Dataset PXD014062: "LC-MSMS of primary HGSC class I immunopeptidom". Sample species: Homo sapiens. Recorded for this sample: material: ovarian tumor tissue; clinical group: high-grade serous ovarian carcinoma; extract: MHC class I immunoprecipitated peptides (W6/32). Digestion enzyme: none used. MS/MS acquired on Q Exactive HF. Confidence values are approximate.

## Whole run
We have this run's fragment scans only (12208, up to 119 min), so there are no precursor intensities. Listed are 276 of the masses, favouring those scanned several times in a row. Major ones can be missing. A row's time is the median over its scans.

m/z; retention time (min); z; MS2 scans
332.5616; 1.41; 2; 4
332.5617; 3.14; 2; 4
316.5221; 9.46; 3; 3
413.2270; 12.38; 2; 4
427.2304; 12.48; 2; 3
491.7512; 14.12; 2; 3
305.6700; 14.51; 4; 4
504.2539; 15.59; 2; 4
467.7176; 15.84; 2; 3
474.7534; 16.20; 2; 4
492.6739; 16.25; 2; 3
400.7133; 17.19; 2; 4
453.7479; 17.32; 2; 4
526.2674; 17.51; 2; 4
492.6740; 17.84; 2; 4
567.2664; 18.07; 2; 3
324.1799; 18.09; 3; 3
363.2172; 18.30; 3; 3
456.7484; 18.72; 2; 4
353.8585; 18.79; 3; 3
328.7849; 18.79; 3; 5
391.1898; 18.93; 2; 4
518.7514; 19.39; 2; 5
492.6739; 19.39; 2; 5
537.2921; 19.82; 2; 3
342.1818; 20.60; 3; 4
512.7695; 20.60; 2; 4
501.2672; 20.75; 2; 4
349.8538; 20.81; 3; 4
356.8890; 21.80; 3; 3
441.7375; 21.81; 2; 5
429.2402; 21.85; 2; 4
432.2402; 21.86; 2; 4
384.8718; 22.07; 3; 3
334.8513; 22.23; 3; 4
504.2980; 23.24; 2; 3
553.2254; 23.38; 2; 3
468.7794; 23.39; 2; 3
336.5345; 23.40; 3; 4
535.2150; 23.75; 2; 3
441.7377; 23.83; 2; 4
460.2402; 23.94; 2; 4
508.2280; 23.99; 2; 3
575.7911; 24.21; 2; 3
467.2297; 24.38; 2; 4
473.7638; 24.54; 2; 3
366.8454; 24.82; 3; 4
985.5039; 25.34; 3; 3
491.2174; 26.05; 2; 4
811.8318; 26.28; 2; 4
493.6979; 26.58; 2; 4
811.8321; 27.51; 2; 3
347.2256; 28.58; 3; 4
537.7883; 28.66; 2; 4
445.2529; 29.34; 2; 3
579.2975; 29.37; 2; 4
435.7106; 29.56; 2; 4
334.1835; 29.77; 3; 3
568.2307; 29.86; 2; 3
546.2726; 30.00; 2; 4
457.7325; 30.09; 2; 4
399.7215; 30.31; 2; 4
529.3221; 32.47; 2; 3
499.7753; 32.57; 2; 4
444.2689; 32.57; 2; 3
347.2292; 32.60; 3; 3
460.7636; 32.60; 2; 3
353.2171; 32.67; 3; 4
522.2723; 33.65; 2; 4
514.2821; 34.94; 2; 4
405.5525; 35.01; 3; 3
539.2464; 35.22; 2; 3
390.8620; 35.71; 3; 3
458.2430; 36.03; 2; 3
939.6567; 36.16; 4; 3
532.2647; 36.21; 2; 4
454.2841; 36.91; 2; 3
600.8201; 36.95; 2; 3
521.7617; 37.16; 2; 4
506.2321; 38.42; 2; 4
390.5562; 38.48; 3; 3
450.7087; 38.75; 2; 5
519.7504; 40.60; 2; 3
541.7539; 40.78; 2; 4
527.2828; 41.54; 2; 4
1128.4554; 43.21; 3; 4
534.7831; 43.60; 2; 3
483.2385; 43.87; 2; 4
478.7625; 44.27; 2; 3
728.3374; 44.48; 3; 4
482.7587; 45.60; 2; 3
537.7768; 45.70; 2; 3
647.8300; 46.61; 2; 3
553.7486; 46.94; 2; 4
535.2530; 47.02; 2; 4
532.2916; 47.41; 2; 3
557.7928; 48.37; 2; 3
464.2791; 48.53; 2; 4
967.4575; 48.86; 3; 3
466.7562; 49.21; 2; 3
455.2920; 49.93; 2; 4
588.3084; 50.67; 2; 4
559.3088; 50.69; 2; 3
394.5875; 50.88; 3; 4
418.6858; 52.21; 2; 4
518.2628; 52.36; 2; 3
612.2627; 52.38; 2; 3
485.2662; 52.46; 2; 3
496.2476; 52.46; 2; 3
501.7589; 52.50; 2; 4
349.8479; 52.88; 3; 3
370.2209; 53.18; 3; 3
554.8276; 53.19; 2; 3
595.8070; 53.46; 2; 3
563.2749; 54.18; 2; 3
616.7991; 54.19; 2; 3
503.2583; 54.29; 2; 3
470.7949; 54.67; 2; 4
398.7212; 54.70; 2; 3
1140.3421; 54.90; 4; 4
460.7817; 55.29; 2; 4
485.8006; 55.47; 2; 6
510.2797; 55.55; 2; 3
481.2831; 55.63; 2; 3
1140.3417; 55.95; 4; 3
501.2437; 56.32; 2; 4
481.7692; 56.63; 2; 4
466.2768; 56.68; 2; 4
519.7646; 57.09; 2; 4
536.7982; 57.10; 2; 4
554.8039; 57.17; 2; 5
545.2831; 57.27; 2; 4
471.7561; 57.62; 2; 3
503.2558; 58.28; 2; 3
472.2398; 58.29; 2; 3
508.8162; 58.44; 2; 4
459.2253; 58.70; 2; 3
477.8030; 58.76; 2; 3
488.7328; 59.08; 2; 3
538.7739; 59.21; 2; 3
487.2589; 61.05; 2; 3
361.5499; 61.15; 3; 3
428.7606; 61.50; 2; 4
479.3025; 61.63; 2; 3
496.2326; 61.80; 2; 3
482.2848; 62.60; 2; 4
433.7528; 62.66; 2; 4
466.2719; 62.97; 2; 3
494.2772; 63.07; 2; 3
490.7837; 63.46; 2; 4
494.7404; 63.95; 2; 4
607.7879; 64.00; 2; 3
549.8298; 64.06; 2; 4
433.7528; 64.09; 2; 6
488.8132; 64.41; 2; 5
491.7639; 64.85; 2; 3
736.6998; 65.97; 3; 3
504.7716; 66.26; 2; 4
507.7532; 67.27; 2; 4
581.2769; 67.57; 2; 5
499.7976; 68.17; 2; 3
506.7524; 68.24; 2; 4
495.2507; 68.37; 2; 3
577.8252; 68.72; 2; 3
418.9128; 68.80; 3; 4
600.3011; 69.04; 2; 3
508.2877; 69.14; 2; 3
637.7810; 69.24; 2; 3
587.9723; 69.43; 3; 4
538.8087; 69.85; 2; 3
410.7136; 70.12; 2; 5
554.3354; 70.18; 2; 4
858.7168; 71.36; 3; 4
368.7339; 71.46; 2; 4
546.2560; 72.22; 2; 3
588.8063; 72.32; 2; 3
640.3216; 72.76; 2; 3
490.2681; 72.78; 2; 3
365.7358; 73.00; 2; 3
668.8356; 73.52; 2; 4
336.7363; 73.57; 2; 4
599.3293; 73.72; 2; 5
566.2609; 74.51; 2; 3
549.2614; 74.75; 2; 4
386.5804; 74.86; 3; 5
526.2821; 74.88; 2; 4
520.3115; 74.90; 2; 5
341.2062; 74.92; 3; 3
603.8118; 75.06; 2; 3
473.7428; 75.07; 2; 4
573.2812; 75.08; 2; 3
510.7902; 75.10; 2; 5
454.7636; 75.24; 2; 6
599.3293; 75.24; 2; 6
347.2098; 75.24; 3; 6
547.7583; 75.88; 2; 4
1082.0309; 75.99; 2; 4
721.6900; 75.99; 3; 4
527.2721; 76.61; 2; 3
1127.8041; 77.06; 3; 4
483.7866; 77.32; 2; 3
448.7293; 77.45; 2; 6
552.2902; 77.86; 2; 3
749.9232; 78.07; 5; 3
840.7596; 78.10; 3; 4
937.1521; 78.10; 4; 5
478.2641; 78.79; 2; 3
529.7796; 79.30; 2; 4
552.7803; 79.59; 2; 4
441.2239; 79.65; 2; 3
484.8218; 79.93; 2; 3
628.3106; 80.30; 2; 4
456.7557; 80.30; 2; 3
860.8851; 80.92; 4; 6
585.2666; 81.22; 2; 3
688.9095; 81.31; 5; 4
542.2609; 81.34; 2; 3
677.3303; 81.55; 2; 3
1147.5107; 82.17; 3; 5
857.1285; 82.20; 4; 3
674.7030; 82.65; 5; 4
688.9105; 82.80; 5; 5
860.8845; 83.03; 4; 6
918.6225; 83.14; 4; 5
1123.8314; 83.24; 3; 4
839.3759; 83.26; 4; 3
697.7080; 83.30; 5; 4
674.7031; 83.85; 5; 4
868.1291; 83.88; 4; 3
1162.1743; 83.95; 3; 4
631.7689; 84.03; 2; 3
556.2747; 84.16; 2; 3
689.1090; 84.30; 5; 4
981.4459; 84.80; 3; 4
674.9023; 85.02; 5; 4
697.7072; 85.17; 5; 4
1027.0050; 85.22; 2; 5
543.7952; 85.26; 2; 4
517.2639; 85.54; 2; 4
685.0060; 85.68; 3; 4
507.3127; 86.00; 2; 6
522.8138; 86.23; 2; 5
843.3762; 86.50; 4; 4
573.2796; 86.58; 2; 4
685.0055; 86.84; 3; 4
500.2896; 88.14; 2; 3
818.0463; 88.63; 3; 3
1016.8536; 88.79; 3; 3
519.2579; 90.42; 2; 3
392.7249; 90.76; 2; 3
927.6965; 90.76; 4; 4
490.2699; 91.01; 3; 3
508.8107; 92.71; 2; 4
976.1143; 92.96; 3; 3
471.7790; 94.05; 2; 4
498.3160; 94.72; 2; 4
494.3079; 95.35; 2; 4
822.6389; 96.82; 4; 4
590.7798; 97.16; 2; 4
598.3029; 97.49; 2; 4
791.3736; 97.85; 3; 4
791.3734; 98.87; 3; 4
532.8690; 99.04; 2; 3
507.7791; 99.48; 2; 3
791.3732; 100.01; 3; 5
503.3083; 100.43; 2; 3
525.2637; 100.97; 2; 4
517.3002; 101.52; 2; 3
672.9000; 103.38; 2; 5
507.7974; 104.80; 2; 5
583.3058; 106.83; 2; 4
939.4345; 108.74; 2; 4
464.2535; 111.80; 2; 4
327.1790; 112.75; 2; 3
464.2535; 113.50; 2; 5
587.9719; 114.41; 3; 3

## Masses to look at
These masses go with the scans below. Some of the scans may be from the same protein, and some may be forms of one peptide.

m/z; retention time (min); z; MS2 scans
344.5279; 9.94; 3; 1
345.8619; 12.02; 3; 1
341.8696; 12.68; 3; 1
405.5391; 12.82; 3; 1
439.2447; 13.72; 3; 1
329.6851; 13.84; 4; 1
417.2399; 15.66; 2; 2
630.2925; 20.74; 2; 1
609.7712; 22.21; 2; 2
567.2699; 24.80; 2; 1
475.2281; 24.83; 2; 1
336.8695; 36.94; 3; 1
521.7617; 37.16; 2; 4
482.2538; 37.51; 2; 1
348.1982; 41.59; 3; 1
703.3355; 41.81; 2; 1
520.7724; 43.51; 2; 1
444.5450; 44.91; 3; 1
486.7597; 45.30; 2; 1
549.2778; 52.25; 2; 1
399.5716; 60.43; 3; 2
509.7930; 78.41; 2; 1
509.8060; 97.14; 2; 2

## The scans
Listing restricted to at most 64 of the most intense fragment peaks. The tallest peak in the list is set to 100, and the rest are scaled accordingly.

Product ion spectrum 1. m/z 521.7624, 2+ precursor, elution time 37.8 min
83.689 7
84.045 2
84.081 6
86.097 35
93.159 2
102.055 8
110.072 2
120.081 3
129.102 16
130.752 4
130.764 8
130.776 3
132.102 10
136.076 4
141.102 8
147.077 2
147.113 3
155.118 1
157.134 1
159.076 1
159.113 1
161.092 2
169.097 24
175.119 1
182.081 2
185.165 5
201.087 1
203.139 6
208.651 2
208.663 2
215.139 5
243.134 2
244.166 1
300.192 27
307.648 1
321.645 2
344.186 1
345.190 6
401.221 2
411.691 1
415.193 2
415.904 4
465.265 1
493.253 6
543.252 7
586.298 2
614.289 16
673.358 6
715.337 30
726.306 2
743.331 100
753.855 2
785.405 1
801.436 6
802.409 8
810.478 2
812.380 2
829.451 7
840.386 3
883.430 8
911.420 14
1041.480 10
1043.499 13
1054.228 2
Call: REEGAAEPAL
Reliability: 0.99
Source protein: Melanoma-associated antigen F1 (MAGEF1, Q9HAY2)
Annotated peaks:
84.05,immonium E-18
86.10,immonium L/I
102.06,immonium E
132.10,y1
141.10,PA-28 internal
169.10,PA internal
201.09,AE internal
203.14,y2
300.19,y3
307.65,b6^2+
411.69,b8-18^2+
415.19,b3
543.25,b5
586.30,a6
614.29,b6
715.34,a7
726.31,b7-17
743.33,b7
840.39,b8
883.43,a9
911.42,b9

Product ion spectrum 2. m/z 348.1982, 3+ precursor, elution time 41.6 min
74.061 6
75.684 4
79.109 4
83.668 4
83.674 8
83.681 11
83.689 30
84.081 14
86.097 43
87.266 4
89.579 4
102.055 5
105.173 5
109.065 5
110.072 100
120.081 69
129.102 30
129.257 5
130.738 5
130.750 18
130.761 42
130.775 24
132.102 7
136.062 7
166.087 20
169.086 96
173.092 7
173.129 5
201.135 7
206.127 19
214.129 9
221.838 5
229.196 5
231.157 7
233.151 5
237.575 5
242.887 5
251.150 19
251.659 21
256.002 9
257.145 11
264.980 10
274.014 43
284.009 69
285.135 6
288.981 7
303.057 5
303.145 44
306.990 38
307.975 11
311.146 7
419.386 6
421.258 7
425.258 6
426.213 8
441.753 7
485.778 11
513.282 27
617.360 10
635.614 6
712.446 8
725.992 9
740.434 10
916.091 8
Call: GRKSTPLHF
Reliability: 0.99
Source protein: Poly [ADP-ribose] polymerase tankyrase-2 (TNKS2, Q9H2K2)
Annotated peaks:
74.06,immonium T
84.08,immonium K-17
86.10,immonium L/I
110.07,immonium H
120.08,immonium F
166.09,y1
206.13,b4-18^2+
214.13,b2
257.15,y4^2+
285.14,y2-18
303.15,y2
513.28,y4
712.45,a7
740.43,b7

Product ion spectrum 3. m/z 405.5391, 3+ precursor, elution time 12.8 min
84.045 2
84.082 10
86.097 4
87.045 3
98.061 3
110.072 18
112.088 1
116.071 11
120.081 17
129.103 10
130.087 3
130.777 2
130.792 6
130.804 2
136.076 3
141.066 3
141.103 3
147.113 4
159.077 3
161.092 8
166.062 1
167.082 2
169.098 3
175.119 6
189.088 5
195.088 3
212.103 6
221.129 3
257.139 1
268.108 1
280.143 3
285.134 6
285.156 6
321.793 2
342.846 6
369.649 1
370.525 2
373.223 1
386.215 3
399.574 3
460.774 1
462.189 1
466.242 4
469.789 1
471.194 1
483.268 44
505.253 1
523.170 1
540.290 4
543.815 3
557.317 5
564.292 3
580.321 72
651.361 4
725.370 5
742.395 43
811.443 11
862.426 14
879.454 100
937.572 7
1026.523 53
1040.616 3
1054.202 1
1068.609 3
Call: STFHGQPRER
Reliability: 0.99
Source protein: MAP/microtubule affinity-regulating kinase 3 (MARK3, P27448)
Annotated peaks:
84.05,immonium E-18
110.07,immonium H
112.09,immonium R-17
120.08,immonium F
161.09,a2
175.12,y1
189.09,b2
195.09,HG internal
257.14,FH-28 internal
285.13,FH internal
342.85,y8^3+
505.25,y8-17^2+
540.29,y4-17
557.32,y4
564.29,y9^2+
725.37,y6-17
742.40,y6
862.43,y7-17
879.45,y7
1026.52,y8

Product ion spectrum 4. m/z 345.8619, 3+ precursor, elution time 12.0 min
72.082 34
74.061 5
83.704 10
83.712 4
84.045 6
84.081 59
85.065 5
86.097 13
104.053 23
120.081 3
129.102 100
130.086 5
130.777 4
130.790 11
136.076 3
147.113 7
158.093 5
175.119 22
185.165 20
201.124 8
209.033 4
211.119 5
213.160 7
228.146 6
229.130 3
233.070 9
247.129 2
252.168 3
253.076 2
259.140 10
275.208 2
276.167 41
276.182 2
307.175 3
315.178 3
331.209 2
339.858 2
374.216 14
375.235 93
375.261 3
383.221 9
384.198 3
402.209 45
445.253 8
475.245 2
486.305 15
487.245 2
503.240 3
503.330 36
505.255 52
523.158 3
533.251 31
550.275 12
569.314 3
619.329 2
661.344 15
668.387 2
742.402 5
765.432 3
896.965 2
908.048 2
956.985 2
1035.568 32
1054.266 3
Call: ARSSMKVTR
Reliability: 0.99
Source protein: SPRY domain-containing SOCS box protein 3 (SPSB3, Q6PJ21)
Annotated peaks:
72.08,immonium V
74.06,immonium T
84.08,immonium K-17
104.05,immonium M
158.09,b3^2+
175.12,y1
201.12,VT internal
211.12,b2-17
228.15,b2
252.17,y4^2+
259.14,y2-17
276.17,y2
315.18,b3
339.86,prec-18^3+
374.22,a4
375.24,y3
384.20,b4-18
402.21,b4
486.31,y4-17
503.33,y4
505.26,a5
533.25,b5
661.34,b6
742.40,b7-18
1035.57,prec

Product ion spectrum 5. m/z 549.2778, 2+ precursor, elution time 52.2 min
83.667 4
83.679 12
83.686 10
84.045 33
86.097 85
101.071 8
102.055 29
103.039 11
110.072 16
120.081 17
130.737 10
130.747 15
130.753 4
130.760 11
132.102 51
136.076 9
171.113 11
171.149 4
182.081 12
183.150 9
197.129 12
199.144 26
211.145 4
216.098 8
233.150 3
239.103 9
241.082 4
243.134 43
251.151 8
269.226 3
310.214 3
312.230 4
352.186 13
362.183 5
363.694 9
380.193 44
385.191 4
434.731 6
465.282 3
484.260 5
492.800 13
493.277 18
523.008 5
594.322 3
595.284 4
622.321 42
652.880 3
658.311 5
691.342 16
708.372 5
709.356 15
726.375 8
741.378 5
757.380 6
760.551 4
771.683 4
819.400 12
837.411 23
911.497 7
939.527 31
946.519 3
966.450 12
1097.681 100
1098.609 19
Call: LEHLESQEL
Reliability: 0.99
Source protein: Transcription factor ETV6 (ETV6, P41212)
Annotated peaks:
84.05,immonium E-18
86.10,immonium L/I
101.07,immonium Q
102.06,immonium E
110.07,immonium H
132.10,y1
216.10,SQ internal
243.13,b2
251.15,HL internal
362.18,b3-18
380.19,b3
465.28,a4
493.28,b4
594.32,a5
622.32,b5
691.34,b6-18
709.36,b6
819.40,b7-18
837.41,b7
966.45,b8

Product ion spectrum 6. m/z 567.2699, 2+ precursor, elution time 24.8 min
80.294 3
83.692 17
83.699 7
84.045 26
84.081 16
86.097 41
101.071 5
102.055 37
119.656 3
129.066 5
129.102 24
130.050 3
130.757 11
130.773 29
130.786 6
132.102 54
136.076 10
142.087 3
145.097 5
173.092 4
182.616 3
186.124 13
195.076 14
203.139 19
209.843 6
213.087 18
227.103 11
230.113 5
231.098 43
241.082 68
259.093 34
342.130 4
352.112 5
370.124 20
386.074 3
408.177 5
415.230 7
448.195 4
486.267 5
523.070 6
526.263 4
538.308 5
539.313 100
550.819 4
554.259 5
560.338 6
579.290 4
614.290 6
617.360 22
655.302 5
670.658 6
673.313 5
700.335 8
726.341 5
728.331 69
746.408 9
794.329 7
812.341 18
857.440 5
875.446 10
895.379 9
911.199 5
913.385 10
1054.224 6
Call: EEEEGKQTAL
Reliability: 0.99
Source protein: Eukaryotic translation initiation factor 3 subunit C-like protein (EIF3CL, B5ME19) (or a close relative)
Annotated peaks:
84.05,immonium E-18
84.08,immonium K-17
86.10,immonium L/I
101.07,immonium Q
102.06,a1
132.10,y1
145.10,TA-28 internal
173.09,TA internal
186.12,GK internal
203.14,y2
230.11,QT internal
231.10,a2
241.08,b2-18
259.09,b2
370.12,b3-18
415.23,GKQT internal
560.34,y5
617.36,y6
746.41,y7
812.34,b7-18
857.44,y8-18
875.45,y8
913.39,b8-18

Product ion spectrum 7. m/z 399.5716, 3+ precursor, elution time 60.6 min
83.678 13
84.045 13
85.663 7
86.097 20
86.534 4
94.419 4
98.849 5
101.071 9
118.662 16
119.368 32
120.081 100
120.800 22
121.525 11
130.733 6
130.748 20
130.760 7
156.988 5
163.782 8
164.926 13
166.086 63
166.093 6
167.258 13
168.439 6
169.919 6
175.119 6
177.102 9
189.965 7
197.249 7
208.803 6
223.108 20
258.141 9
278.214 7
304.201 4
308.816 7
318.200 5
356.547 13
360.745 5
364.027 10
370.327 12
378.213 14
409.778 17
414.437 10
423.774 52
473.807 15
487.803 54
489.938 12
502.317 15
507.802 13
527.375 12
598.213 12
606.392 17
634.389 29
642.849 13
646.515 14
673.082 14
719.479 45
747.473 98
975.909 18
Call: RRHALIVQGF
Reliability: 0.99
Source protein: General transcription factor 3C polypeptide 3 (GTF3C3, Q9Y5Q9)
Annotated peaks:
84.05,immonium Q-17
86.10,immonium L/I
101.07,immonium Q
120.08,immonium F
166.09,y1
223.11,y2
423.77,b7^2+
487.80,b8^2+
507.80,b9-17^2+
606.39,a5
634.39,b5
719.48,a6
747.47,b6

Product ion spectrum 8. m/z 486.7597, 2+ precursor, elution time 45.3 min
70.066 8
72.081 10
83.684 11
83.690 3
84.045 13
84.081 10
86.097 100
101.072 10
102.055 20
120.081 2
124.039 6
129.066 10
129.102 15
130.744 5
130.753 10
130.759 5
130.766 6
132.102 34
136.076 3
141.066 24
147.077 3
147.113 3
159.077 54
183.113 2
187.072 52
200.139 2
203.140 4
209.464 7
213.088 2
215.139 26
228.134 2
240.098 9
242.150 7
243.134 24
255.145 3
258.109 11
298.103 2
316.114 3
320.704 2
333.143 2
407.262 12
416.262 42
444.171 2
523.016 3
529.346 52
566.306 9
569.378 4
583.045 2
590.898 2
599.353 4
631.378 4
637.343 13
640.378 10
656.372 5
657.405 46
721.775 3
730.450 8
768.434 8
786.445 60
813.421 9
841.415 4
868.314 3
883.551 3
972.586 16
Call: GEEQIRGAL
Reliability: 0.99
Source protein: Vinculin (VCL, P18206)
Annotated peaks:
84.05,immonium E-18
86.10,immonium L/I
101.07,immonium Q
102.06,immonium E
129.07,GA internal
132.10,y1
159.08,a2
187.07,b2
203.14,y2
240.10,EQ-18 internal
242.15,y3-18
258.11,EQ internal
298.10,b3-18
316.11,b3
416.26,y4
444.17,b4
529.35,y5
640.38,y6-17
657.41,y6
768.43,y7-18
786.45,y7
813.42,a8
841.42,b8

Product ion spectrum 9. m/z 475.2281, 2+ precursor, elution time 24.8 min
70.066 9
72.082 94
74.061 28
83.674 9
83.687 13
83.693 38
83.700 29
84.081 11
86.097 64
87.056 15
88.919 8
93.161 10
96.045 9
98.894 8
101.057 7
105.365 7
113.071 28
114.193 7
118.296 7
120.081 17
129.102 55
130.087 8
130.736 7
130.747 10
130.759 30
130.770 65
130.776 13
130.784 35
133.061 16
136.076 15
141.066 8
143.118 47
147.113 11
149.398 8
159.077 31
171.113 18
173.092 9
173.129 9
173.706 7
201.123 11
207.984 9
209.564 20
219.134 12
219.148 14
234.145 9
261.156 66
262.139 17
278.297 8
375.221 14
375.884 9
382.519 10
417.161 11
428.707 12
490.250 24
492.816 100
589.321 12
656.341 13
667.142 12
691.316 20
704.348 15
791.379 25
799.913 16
Call: GTSDVDLDK
Reliability: 0.99
Source protein: SPRY domain-containing SOCS box protein 3 (SPSB3, Q6PJ21)
Annotated peaks:
72.08,immonium V
74.06,immonium T
84.08,immonium K-17
86.10,immonium L/I
129.10,y1-18
130.09,y1-17
141.07,b2-18
147.11,y1
159.08,b2
262.14,y2
375.22,y3
417.16,SDVD internal
490.25,y4
589.32,y5
704.35,y6
791.38,y7

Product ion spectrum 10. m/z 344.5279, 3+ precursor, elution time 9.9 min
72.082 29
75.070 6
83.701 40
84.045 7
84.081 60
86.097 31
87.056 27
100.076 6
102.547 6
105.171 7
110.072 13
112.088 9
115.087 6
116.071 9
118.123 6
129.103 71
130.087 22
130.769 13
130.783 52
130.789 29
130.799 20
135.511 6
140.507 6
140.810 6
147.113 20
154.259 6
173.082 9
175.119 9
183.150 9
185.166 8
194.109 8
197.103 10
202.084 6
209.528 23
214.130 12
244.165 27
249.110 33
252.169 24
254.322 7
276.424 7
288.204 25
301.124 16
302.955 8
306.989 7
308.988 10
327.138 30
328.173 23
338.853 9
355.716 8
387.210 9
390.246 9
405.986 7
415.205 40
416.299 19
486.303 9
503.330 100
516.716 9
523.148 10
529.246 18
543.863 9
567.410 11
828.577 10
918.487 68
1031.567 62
Call: GRNSNSKRL
Reliability: 0.99
Source protein: Cold shock domain-containing protein E1 (CSDE1, O75534)
Annotated peaks:
84.08,immonium K-17
86.10,immonium L/I
87.06,immonium N
112.09,immonium R-17
197.10,b2-17
214.13,b2
252.17,y4^2+
288.20,y2
328.17,b3
338.85,prec-17^3+
387.21,a4
415.21,b4
416.30,y3
486.30,y4-17
503.33,y4
529.25,b5
1031.57,prec

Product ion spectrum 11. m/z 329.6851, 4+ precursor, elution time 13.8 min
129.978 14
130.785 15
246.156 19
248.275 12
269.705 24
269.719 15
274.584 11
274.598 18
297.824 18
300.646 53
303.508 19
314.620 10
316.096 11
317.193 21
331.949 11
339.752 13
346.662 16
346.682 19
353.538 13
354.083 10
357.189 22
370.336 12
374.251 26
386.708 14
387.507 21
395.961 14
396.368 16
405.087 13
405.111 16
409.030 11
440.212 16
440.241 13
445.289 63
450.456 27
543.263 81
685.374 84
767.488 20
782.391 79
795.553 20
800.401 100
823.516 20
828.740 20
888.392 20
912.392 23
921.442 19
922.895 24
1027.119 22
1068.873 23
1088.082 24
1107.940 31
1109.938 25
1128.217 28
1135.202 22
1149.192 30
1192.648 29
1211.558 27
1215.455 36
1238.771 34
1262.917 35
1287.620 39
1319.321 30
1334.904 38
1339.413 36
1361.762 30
Call: RRDDGLSAAARK
Reliability: 0.99
Source protein: Small EDRK-rich factor 2 (SERF2, P84101)
Annotated peaks:
300.65,b5^2+
357.19,b6^2+
374.25,y3
445.29,y4
543.26,b4
782.39,b7-18
800.40,b7

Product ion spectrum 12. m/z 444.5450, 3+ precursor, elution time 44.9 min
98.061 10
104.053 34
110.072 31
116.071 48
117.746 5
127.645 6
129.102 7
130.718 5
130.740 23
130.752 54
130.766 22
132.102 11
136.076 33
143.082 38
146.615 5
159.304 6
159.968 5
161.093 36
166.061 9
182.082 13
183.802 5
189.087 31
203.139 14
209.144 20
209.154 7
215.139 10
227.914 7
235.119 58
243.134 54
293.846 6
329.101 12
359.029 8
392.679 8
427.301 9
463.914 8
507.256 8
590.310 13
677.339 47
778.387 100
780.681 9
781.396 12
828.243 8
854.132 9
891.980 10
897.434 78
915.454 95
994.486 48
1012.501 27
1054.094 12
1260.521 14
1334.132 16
Call: STMPHTSGMNRL
Reliability: 0.99
Source protein: Forkhead box protein O1 (FOXO1, Q12778)
Annotated peaks:
104.05,immonium M
110.07,immonium H
132.10,y1
161.09,a2
189.09,b2
235.12,PH internal
590.31,y5
677.34,y6
778.39,y7
897.43,y8-18
915.45,y8
994.49,y9-18
1012.50,y9

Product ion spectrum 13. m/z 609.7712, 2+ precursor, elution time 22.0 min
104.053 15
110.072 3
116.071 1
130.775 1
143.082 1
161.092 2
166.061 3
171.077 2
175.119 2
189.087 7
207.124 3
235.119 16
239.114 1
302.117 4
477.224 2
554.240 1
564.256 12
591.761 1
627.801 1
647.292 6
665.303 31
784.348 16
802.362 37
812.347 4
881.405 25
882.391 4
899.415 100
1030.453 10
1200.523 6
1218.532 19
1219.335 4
Against scan 12, this peptide measures about 113.09 Da lighter. Recurring here: scan 12's b2. Shifted by that mass: that scan's y5 to 477.22 (y4 here), y6 to 564.26 (y5 here), y7 to 665.30 (y6 here), y8 to 802.36 (y7 here), y9 to 899.42 (y8 here).
Call: STMPHTSGMNR
Reliability: 0.99
Source protein: Forkhead box protein O1 (FOXO1, Q12778)
Annotated peaks:
104.05,immonium M
110.07,immonium H
161.09,a2
171.08,b2-18
175.12,y1
189.09,b2
207.12,PH-28 internal
235.12,PH internal
239.11,HT internal
302.12,b3-18
477.22,y4
554.24,b5
564.26,y5
647.29,y6-18
665.30,y6
784.35,y7-18
802.36,y7
881.41,y8-18
882.39,y8-17
899.42,y8
1030.45,y9
1218.53,prec

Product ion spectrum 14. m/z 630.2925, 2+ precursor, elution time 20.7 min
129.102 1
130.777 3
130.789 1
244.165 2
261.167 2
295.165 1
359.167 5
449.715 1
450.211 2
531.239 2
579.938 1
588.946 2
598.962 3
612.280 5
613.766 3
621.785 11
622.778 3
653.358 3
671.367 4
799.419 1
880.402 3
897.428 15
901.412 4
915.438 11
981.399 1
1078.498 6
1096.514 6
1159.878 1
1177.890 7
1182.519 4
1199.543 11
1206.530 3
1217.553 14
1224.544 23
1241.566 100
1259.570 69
Call: RSDRREDYY
Reliability: 0.99
Source protein: Ubiquitin carboxyl-terminal hydrolase 7 (USP7, Q93009)
Annotated peaks:
359.17,b3
531.24,b8-17^2+
653.36,b5-18
671.37,b5
897.43,b7-18
901.41,y6
915.44,b7
1078.50,b8
1259.57,prec

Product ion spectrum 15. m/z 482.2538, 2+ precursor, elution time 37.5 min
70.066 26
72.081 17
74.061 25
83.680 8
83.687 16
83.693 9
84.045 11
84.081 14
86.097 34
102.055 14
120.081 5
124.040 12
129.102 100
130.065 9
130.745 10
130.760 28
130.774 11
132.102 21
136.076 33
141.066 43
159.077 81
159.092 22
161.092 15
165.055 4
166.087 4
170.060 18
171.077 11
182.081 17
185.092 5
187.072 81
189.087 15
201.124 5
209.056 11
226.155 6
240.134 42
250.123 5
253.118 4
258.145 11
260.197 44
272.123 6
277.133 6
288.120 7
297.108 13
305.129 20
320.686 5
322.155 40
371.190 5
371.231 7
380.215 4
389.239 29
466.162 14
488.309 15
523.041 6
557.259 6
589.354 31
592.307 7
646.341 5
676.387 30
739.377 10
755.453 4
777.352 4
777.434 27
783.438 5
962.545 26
Call: GETSTVEKL
Reliability: 0.98
Source protein: NF-kappa-B inhibitor beta (NFKBIB, Q15653)
Annotated peaks:
72.08,immonium V
74.06,immonium T
84.05,immonium E-18
84.08,immonium K-17
86.10,immonium L/I
102.06,immonium E
132.10,y1
159.08,a2
187.07,b2
260.20,y2
288.12,b3
371.23,y3-18
380.22,y7-18^2+
389.24,y3
488.31,y4
557.26,b6-18
589.35,y5
676.39,y6
777.43,y7

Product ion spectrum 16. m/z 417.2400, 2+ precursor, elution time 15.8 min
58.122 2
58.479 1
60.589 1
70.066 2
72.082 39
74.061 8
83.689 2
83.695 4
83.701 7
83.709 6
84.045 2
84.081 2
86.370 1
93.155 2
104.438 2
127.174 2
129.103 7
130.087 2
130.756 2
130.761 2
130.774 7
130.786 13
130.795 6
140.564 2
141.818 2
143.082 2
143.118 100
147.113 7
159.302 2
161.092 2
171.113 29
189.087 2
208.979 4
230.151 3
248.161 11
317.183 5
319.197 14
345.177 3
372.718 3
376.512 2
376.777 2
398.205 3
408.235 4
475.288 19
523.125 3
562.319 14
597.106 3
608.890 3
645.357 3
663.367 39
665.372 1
Call: AVTSGVATK
Reliability: 0.99
Source protein: Transmembrane protein 158 (TMEM158, Q8WZ71)
Annotated peaks:
72.08,immonium V
74.06,immonium T
84.08,immonium K-17
129.10,y1-18
130.09,y1-17
143.12,a2
147.11,y1
161.09,TS-28 internal
171.11,b2
189.09,TS internal
230.15,y2-18
248.16,y2
319.20,y3
345.18,VTSG internal
372.72,y8-18^2+
398.21,b5-18
408.24,prec-18^2+
475.29,y5
562.32,y6
645.36,y7-18
663.37,y7

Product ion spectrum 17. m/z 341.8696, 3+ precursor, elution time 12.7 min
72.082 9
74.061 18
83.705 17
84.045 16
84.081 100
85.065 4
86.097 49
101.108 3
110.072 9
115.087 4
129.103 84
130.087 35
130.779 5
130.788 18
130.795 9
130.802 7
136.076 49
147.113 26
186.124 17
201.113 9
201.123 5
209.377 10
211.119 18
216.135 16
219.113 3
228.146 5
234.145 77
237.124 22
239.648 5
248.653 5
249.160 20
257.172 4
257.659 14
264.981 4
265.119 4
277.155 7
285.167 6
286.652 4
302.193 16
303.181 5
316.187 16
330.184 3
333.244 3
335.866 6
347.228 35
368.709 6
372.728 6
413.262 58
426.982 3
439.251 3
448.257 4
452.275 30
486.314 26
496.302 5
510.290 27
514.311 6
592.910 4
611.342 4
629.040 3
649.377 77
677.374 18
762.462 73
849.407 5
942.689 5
Call: ARGKTYISK
Reliability: 0.99
Source protein: 6-phosphofructo-2-kinase/fructose-2,6-bisphosphatase 4 (PFKFB4, Q16877) (or a close relative)
Annotated peaks:
74.06,y1^2+
84.08,immonium K-17
86.10,immonium L/I
101.11,immonium K
129.10,y1-18
130.09,y1-17
136.08,immonium Y
147.11,y1
186.12,GK internal
201.12,IS internal
211.12,b2-17
216.14,y2-18
228.15,b2
234.15,y2
237.12,TY-28 internal
248.65,b5-18^2+
249.16,YI-28 internal
257.17,a3
257.66,b5^2+
265.12,TY internal
277.16,YI internal
285.17,b3
330.18,b6-18^2+
335.87,prec-18^3+
347.23,y3
413.26,b4
439.25,b8^2+
486.31,a5
496.30,b5-18
510.29,y4
514.31,b5
611.34,y5
649.38,a6
677.37,b6

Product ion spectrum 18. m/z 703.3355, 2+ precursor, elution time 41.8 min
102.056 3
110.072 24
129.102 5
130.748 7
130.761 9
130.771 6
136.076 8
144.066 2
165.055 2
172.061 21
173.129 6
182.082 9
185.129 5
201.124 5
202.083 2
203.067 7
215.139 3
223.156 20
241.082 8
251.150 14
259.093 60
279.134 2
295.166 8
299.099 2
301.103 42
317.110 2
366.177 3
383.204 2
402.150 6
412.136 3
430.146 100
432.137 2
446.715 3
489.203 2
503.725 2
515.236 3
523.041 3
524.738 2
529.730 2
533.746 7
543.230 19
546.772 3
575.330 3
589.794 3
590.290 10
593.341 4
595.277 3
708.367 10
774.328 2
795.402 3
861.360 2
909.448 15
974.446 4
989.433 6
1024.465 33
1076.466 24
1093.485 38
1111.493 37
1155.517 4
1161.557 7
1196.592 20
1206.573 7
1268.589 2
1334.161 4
Call: HIDKVDSNDSLY
Reliability: 0.99
Source protein: VPS35 endosomal protein-sorting factor-like (VPS35L, Q7Z3J2)
Annotated peaks:
110.07,immonium H
136.08,immonium Y
182.08,y1
223.16,a2
251.15,b2
295.17,y2
299.10,DSN-18 internal
317.11,DSN internal
366.18,b3
432.14,DSND internal
446.72,b8-17^2+
575.33,b5-18
593.34,b5
708.37,b6
795.40,b7
909.45,b8
1024.47,b9
1093.49,b10-18
1111.49,b10
1155.52,y10
1206.57,b11-18

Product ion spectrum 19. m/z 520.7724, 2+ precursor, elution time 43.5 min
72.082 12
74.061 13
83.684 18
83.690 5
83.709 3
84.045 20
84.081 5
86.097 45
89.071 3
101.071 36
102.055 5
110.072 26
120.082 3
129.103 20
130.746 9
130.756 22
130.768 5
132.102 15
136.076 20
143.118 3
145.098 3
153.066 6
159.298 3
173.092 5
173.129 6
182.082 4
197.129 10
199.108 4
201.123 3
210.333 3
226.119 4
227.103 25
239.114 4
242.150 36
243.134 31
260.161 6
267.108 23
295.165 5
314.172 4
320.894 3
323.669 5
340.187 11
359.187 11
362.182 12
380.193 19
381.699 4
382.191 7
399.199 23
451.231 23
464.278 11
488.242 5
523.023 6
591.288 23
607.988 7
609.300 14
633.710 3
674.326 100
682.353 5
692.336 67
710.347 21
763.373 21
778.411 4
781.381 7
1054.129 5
Call: HEIAASTAQL
Reliability: 0.99
Source protein: Huntingtin-interacting protein 1 (HIP1, O00291) (or a close relative)
Annotated peaks:
74.06,immonium T
84.05,immonium E-18
86.10,immonium L/I
101.07,immonium Q
102.06,immonium E
110.07,immonium H
132.10,y1
145.10,TA-28 internal
173.09,TA internal
239.11,a2
242.15,y2-18
243.13,y2-17
260.16,y2
267.11,b2
314.17,y3-17
362.18,b3-18
380.19,b3
382.19,b8-18^2+
451.23,b4
591.29,b6-18
609.30,b6
682.35,a7
692.34,b7-18
710.35,b7
763.37,b8-18
781.38,b8

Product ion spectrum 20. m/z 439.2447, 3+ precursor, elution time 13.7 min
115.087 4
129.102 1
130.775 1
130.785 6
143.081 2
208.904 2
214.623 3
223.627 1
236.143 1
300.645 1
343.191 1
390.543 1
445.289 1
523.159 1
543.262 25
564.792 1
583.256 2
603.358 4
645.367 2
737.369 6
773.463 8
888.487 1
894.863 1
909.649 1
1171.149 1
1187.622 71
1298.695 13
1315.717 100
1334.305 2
The same neutral mass as scan 11, at another charge and at about the same time. The peaks in common include that scan's b4, b5^2+ and y4.
Call: RRDDGLSAAARK
Reliability: 0.90
Source protein: Small EDRK-rich factor 2 (SERF2, P84101)
Annotated peaks:
129.10,y1-18
214.62,b3^2+
300.65,b5^2+
445.29,y4
543.26,b4
583.26,b5-17
603.36,y6
773.46,y8
888.49,y9
1315.72,prec

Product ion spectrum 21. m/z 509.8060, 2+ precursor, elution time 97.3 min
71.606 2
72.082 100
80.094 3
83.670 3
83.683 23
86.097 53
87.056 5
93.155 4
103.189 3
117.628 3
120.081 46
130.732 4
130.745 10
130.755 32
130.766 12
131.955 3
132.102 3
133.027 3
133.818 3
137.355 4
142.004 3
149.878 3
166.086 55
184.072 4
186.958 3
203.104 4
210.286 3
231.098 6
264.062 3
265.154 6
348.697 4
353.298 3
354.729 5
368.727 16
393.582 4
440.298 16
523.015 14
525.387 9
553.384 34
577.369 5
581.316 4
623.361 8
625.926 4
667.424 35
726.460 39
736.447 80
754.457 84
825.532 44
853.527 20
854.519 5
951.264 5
Call: GRLLINSVF
Reliability: 0.99
Source protein: Protein Aster-A (GRAMD1A, Q96CP6)
Annotated peaks:
72.08,immonium V
86.10,immonium L/I
87.06,immonium N
120.08,immonium F
166.09,y1
265.15,y2
368.73,b7-18^2+
440.30,b4
525.39,a5
553.38,b5
667.42,b6
726.46,a7
736.45,b7-18
754.46,b7
825.53,a8
853.53,b8

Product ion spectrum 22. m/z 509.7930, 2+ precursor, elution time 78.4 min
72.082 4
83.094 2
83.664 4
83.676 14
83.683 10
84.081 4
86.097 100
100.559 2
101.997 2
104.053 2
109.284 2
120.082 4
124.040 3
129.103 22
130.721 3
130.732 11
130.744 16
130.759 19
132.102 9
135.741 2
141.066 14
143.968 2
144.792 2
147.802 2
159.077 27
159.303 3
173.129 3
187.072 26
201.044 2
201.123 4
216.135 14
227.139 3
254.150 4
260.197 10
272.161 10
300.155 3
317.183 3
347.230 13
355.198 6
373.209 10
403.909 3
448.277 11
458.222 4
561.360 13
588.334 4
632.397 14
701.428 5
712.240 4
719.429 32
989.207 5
Call: GEISALTSKL
Reliability: 0.99
Source protein: Vinculin (VCL, P18206)
Annotated peaks:
84.08,immonium K-17
86.10,immonium L/I
132.10,y1
159.08,a2
173.13,IS-28 internal
187.07,b2
201.12,IS internal
216.14,SK internal
260.20,y2
272.16,a3
300.16,b3
317.18,TSK internal
347.23,y3
373.21,SALT internal
448.28,y4
458.22,b5
561.36,y5
632.40,y6
719.43,y7

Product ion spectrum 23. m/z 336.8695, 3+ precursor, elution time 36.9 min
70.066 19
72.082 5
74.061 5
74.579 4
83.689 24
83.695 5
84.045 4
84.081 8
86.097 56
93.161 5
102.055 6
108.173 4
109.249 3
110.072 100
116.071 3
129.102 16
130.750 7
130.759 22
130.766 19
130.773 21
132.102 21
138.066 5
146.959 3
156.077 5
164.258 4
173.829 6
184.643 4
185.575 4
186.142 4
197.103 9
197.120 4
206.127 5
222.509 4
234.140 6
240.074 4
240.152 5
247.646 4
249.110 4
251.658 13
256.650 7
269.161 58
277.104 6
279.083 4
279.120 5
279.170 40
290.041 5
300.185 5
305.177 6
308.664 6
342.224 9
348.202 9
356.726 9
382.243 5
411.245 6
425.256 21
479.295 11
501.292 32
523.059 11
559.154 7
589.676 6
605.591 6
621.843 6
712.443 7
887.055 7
Call: GRKSTPLHL
Reliability: 0.99
Source protein: Poly [ADP-ribose] polymerase tankyrase-2 (TNKS2, Q9H2K2) (or a close relative)
Annotated peaks:
70.07,immonium P
74.06,immonium T
84.08,immonium K-17
86.10,immonium L/I
110.07,immonium H
132.10,y1
197.10,b2-17
206.13,b4-18^2+
240.15,y4^2+
256.65,b5-18^2+
269.16,y2
305.18,b6-18^2+
342.22,b3
348.20,PLH internal
382.24,y3
411.25,b4-18
479.30,y4

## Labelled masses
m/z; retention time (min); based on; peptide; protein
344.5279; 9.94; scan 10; GRNSNSKRL; CSDE1
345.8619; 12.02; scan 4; ARSSMKVTR; SPSB3
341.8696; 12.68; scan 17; ARGKTYISK; PFKFB4 (or a close relative)
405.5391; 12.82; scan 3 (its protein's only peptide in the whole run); STFHGQPRER; MARK3 (rests on one peptide)
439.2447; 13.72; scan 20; RRDDGLSAAARK; SERF2
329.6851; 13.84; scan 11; RRDDGLSAAARK; SERF2
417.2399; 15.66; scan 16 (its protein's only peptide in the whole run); AVTSGVATK; TMEM158 (rests on one peptide)
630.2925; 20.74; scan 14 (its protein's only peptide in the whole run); RSDRREDYY; USP7 (rests on one peptide)
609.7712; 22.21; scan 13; STMPHTSGMNR; FOXO1
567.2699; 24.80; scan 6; EEEEGKQTAL; EIF3CL (or a close relative)
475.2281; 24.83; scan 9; GTSDVDLDK; SPSB3
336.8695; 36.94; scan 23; GRKSTPLHL; TNKS2 (or a close relative)
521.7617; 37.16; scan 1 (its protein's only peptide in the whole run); REEGAAEPAL; MAGEF1 (rests on one peptide)
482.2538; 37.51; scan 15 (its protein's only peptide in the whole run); GETSTVEKL; NFKBIB (rests on one peptide)
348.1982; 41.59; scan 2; GRKSTPLHF; TNKS2
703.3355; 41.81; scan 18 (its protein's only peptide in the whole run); HIDKVDSNDSLY; VPS35L (rests on one peptide)
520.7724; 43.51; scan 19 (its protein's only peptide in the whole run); HEIAASTAQL; HIP1 (or a close relative) (rests on one peptide)
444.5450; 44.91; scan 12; STMPHTSGMNRL; FOXO1
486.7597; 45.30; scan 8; GEEQIRGAL; VCL
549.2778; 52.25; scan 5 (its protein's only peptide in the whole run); LEHLESQEL; ETV6 (rests on one peptide)
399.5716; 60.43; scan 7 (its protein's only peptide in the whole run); RRHALIVQGF; GTF3C3 (rests on one peptide)
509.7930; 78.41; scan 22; GEISALTSKL; VCL
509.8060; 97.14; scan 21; GRLLINSVF; GRAMD1A

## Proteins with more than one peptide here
- Scans 2 and 23: 2 peptides of Poly [ADP-ribose] polymerase tankyrase-2 (TNKS2, Q9H2K2). These scans cover residues 56-64 and 209-217 of its 1166 residues. 1 of the peptides could also come from a close relative.
- Scans 4 and 9: 2 peptides of SPRY domain-containing SOCS box protein 3 (SPSB3, Q6PJ21). These scans cover residues 169-177 and 261-269 of its 355 residues.
- Scans 8 and 22: 2 peptides of Vinculin (VCL, P18206). These scans cover residues 404-412 and 436-445 of its 1134 residues.
- Scans 12 and 13: 2 peptides of Forkhead box protein O1 (FOXO1, Q12778). These scans cover residues 544-555 of its 655 residues.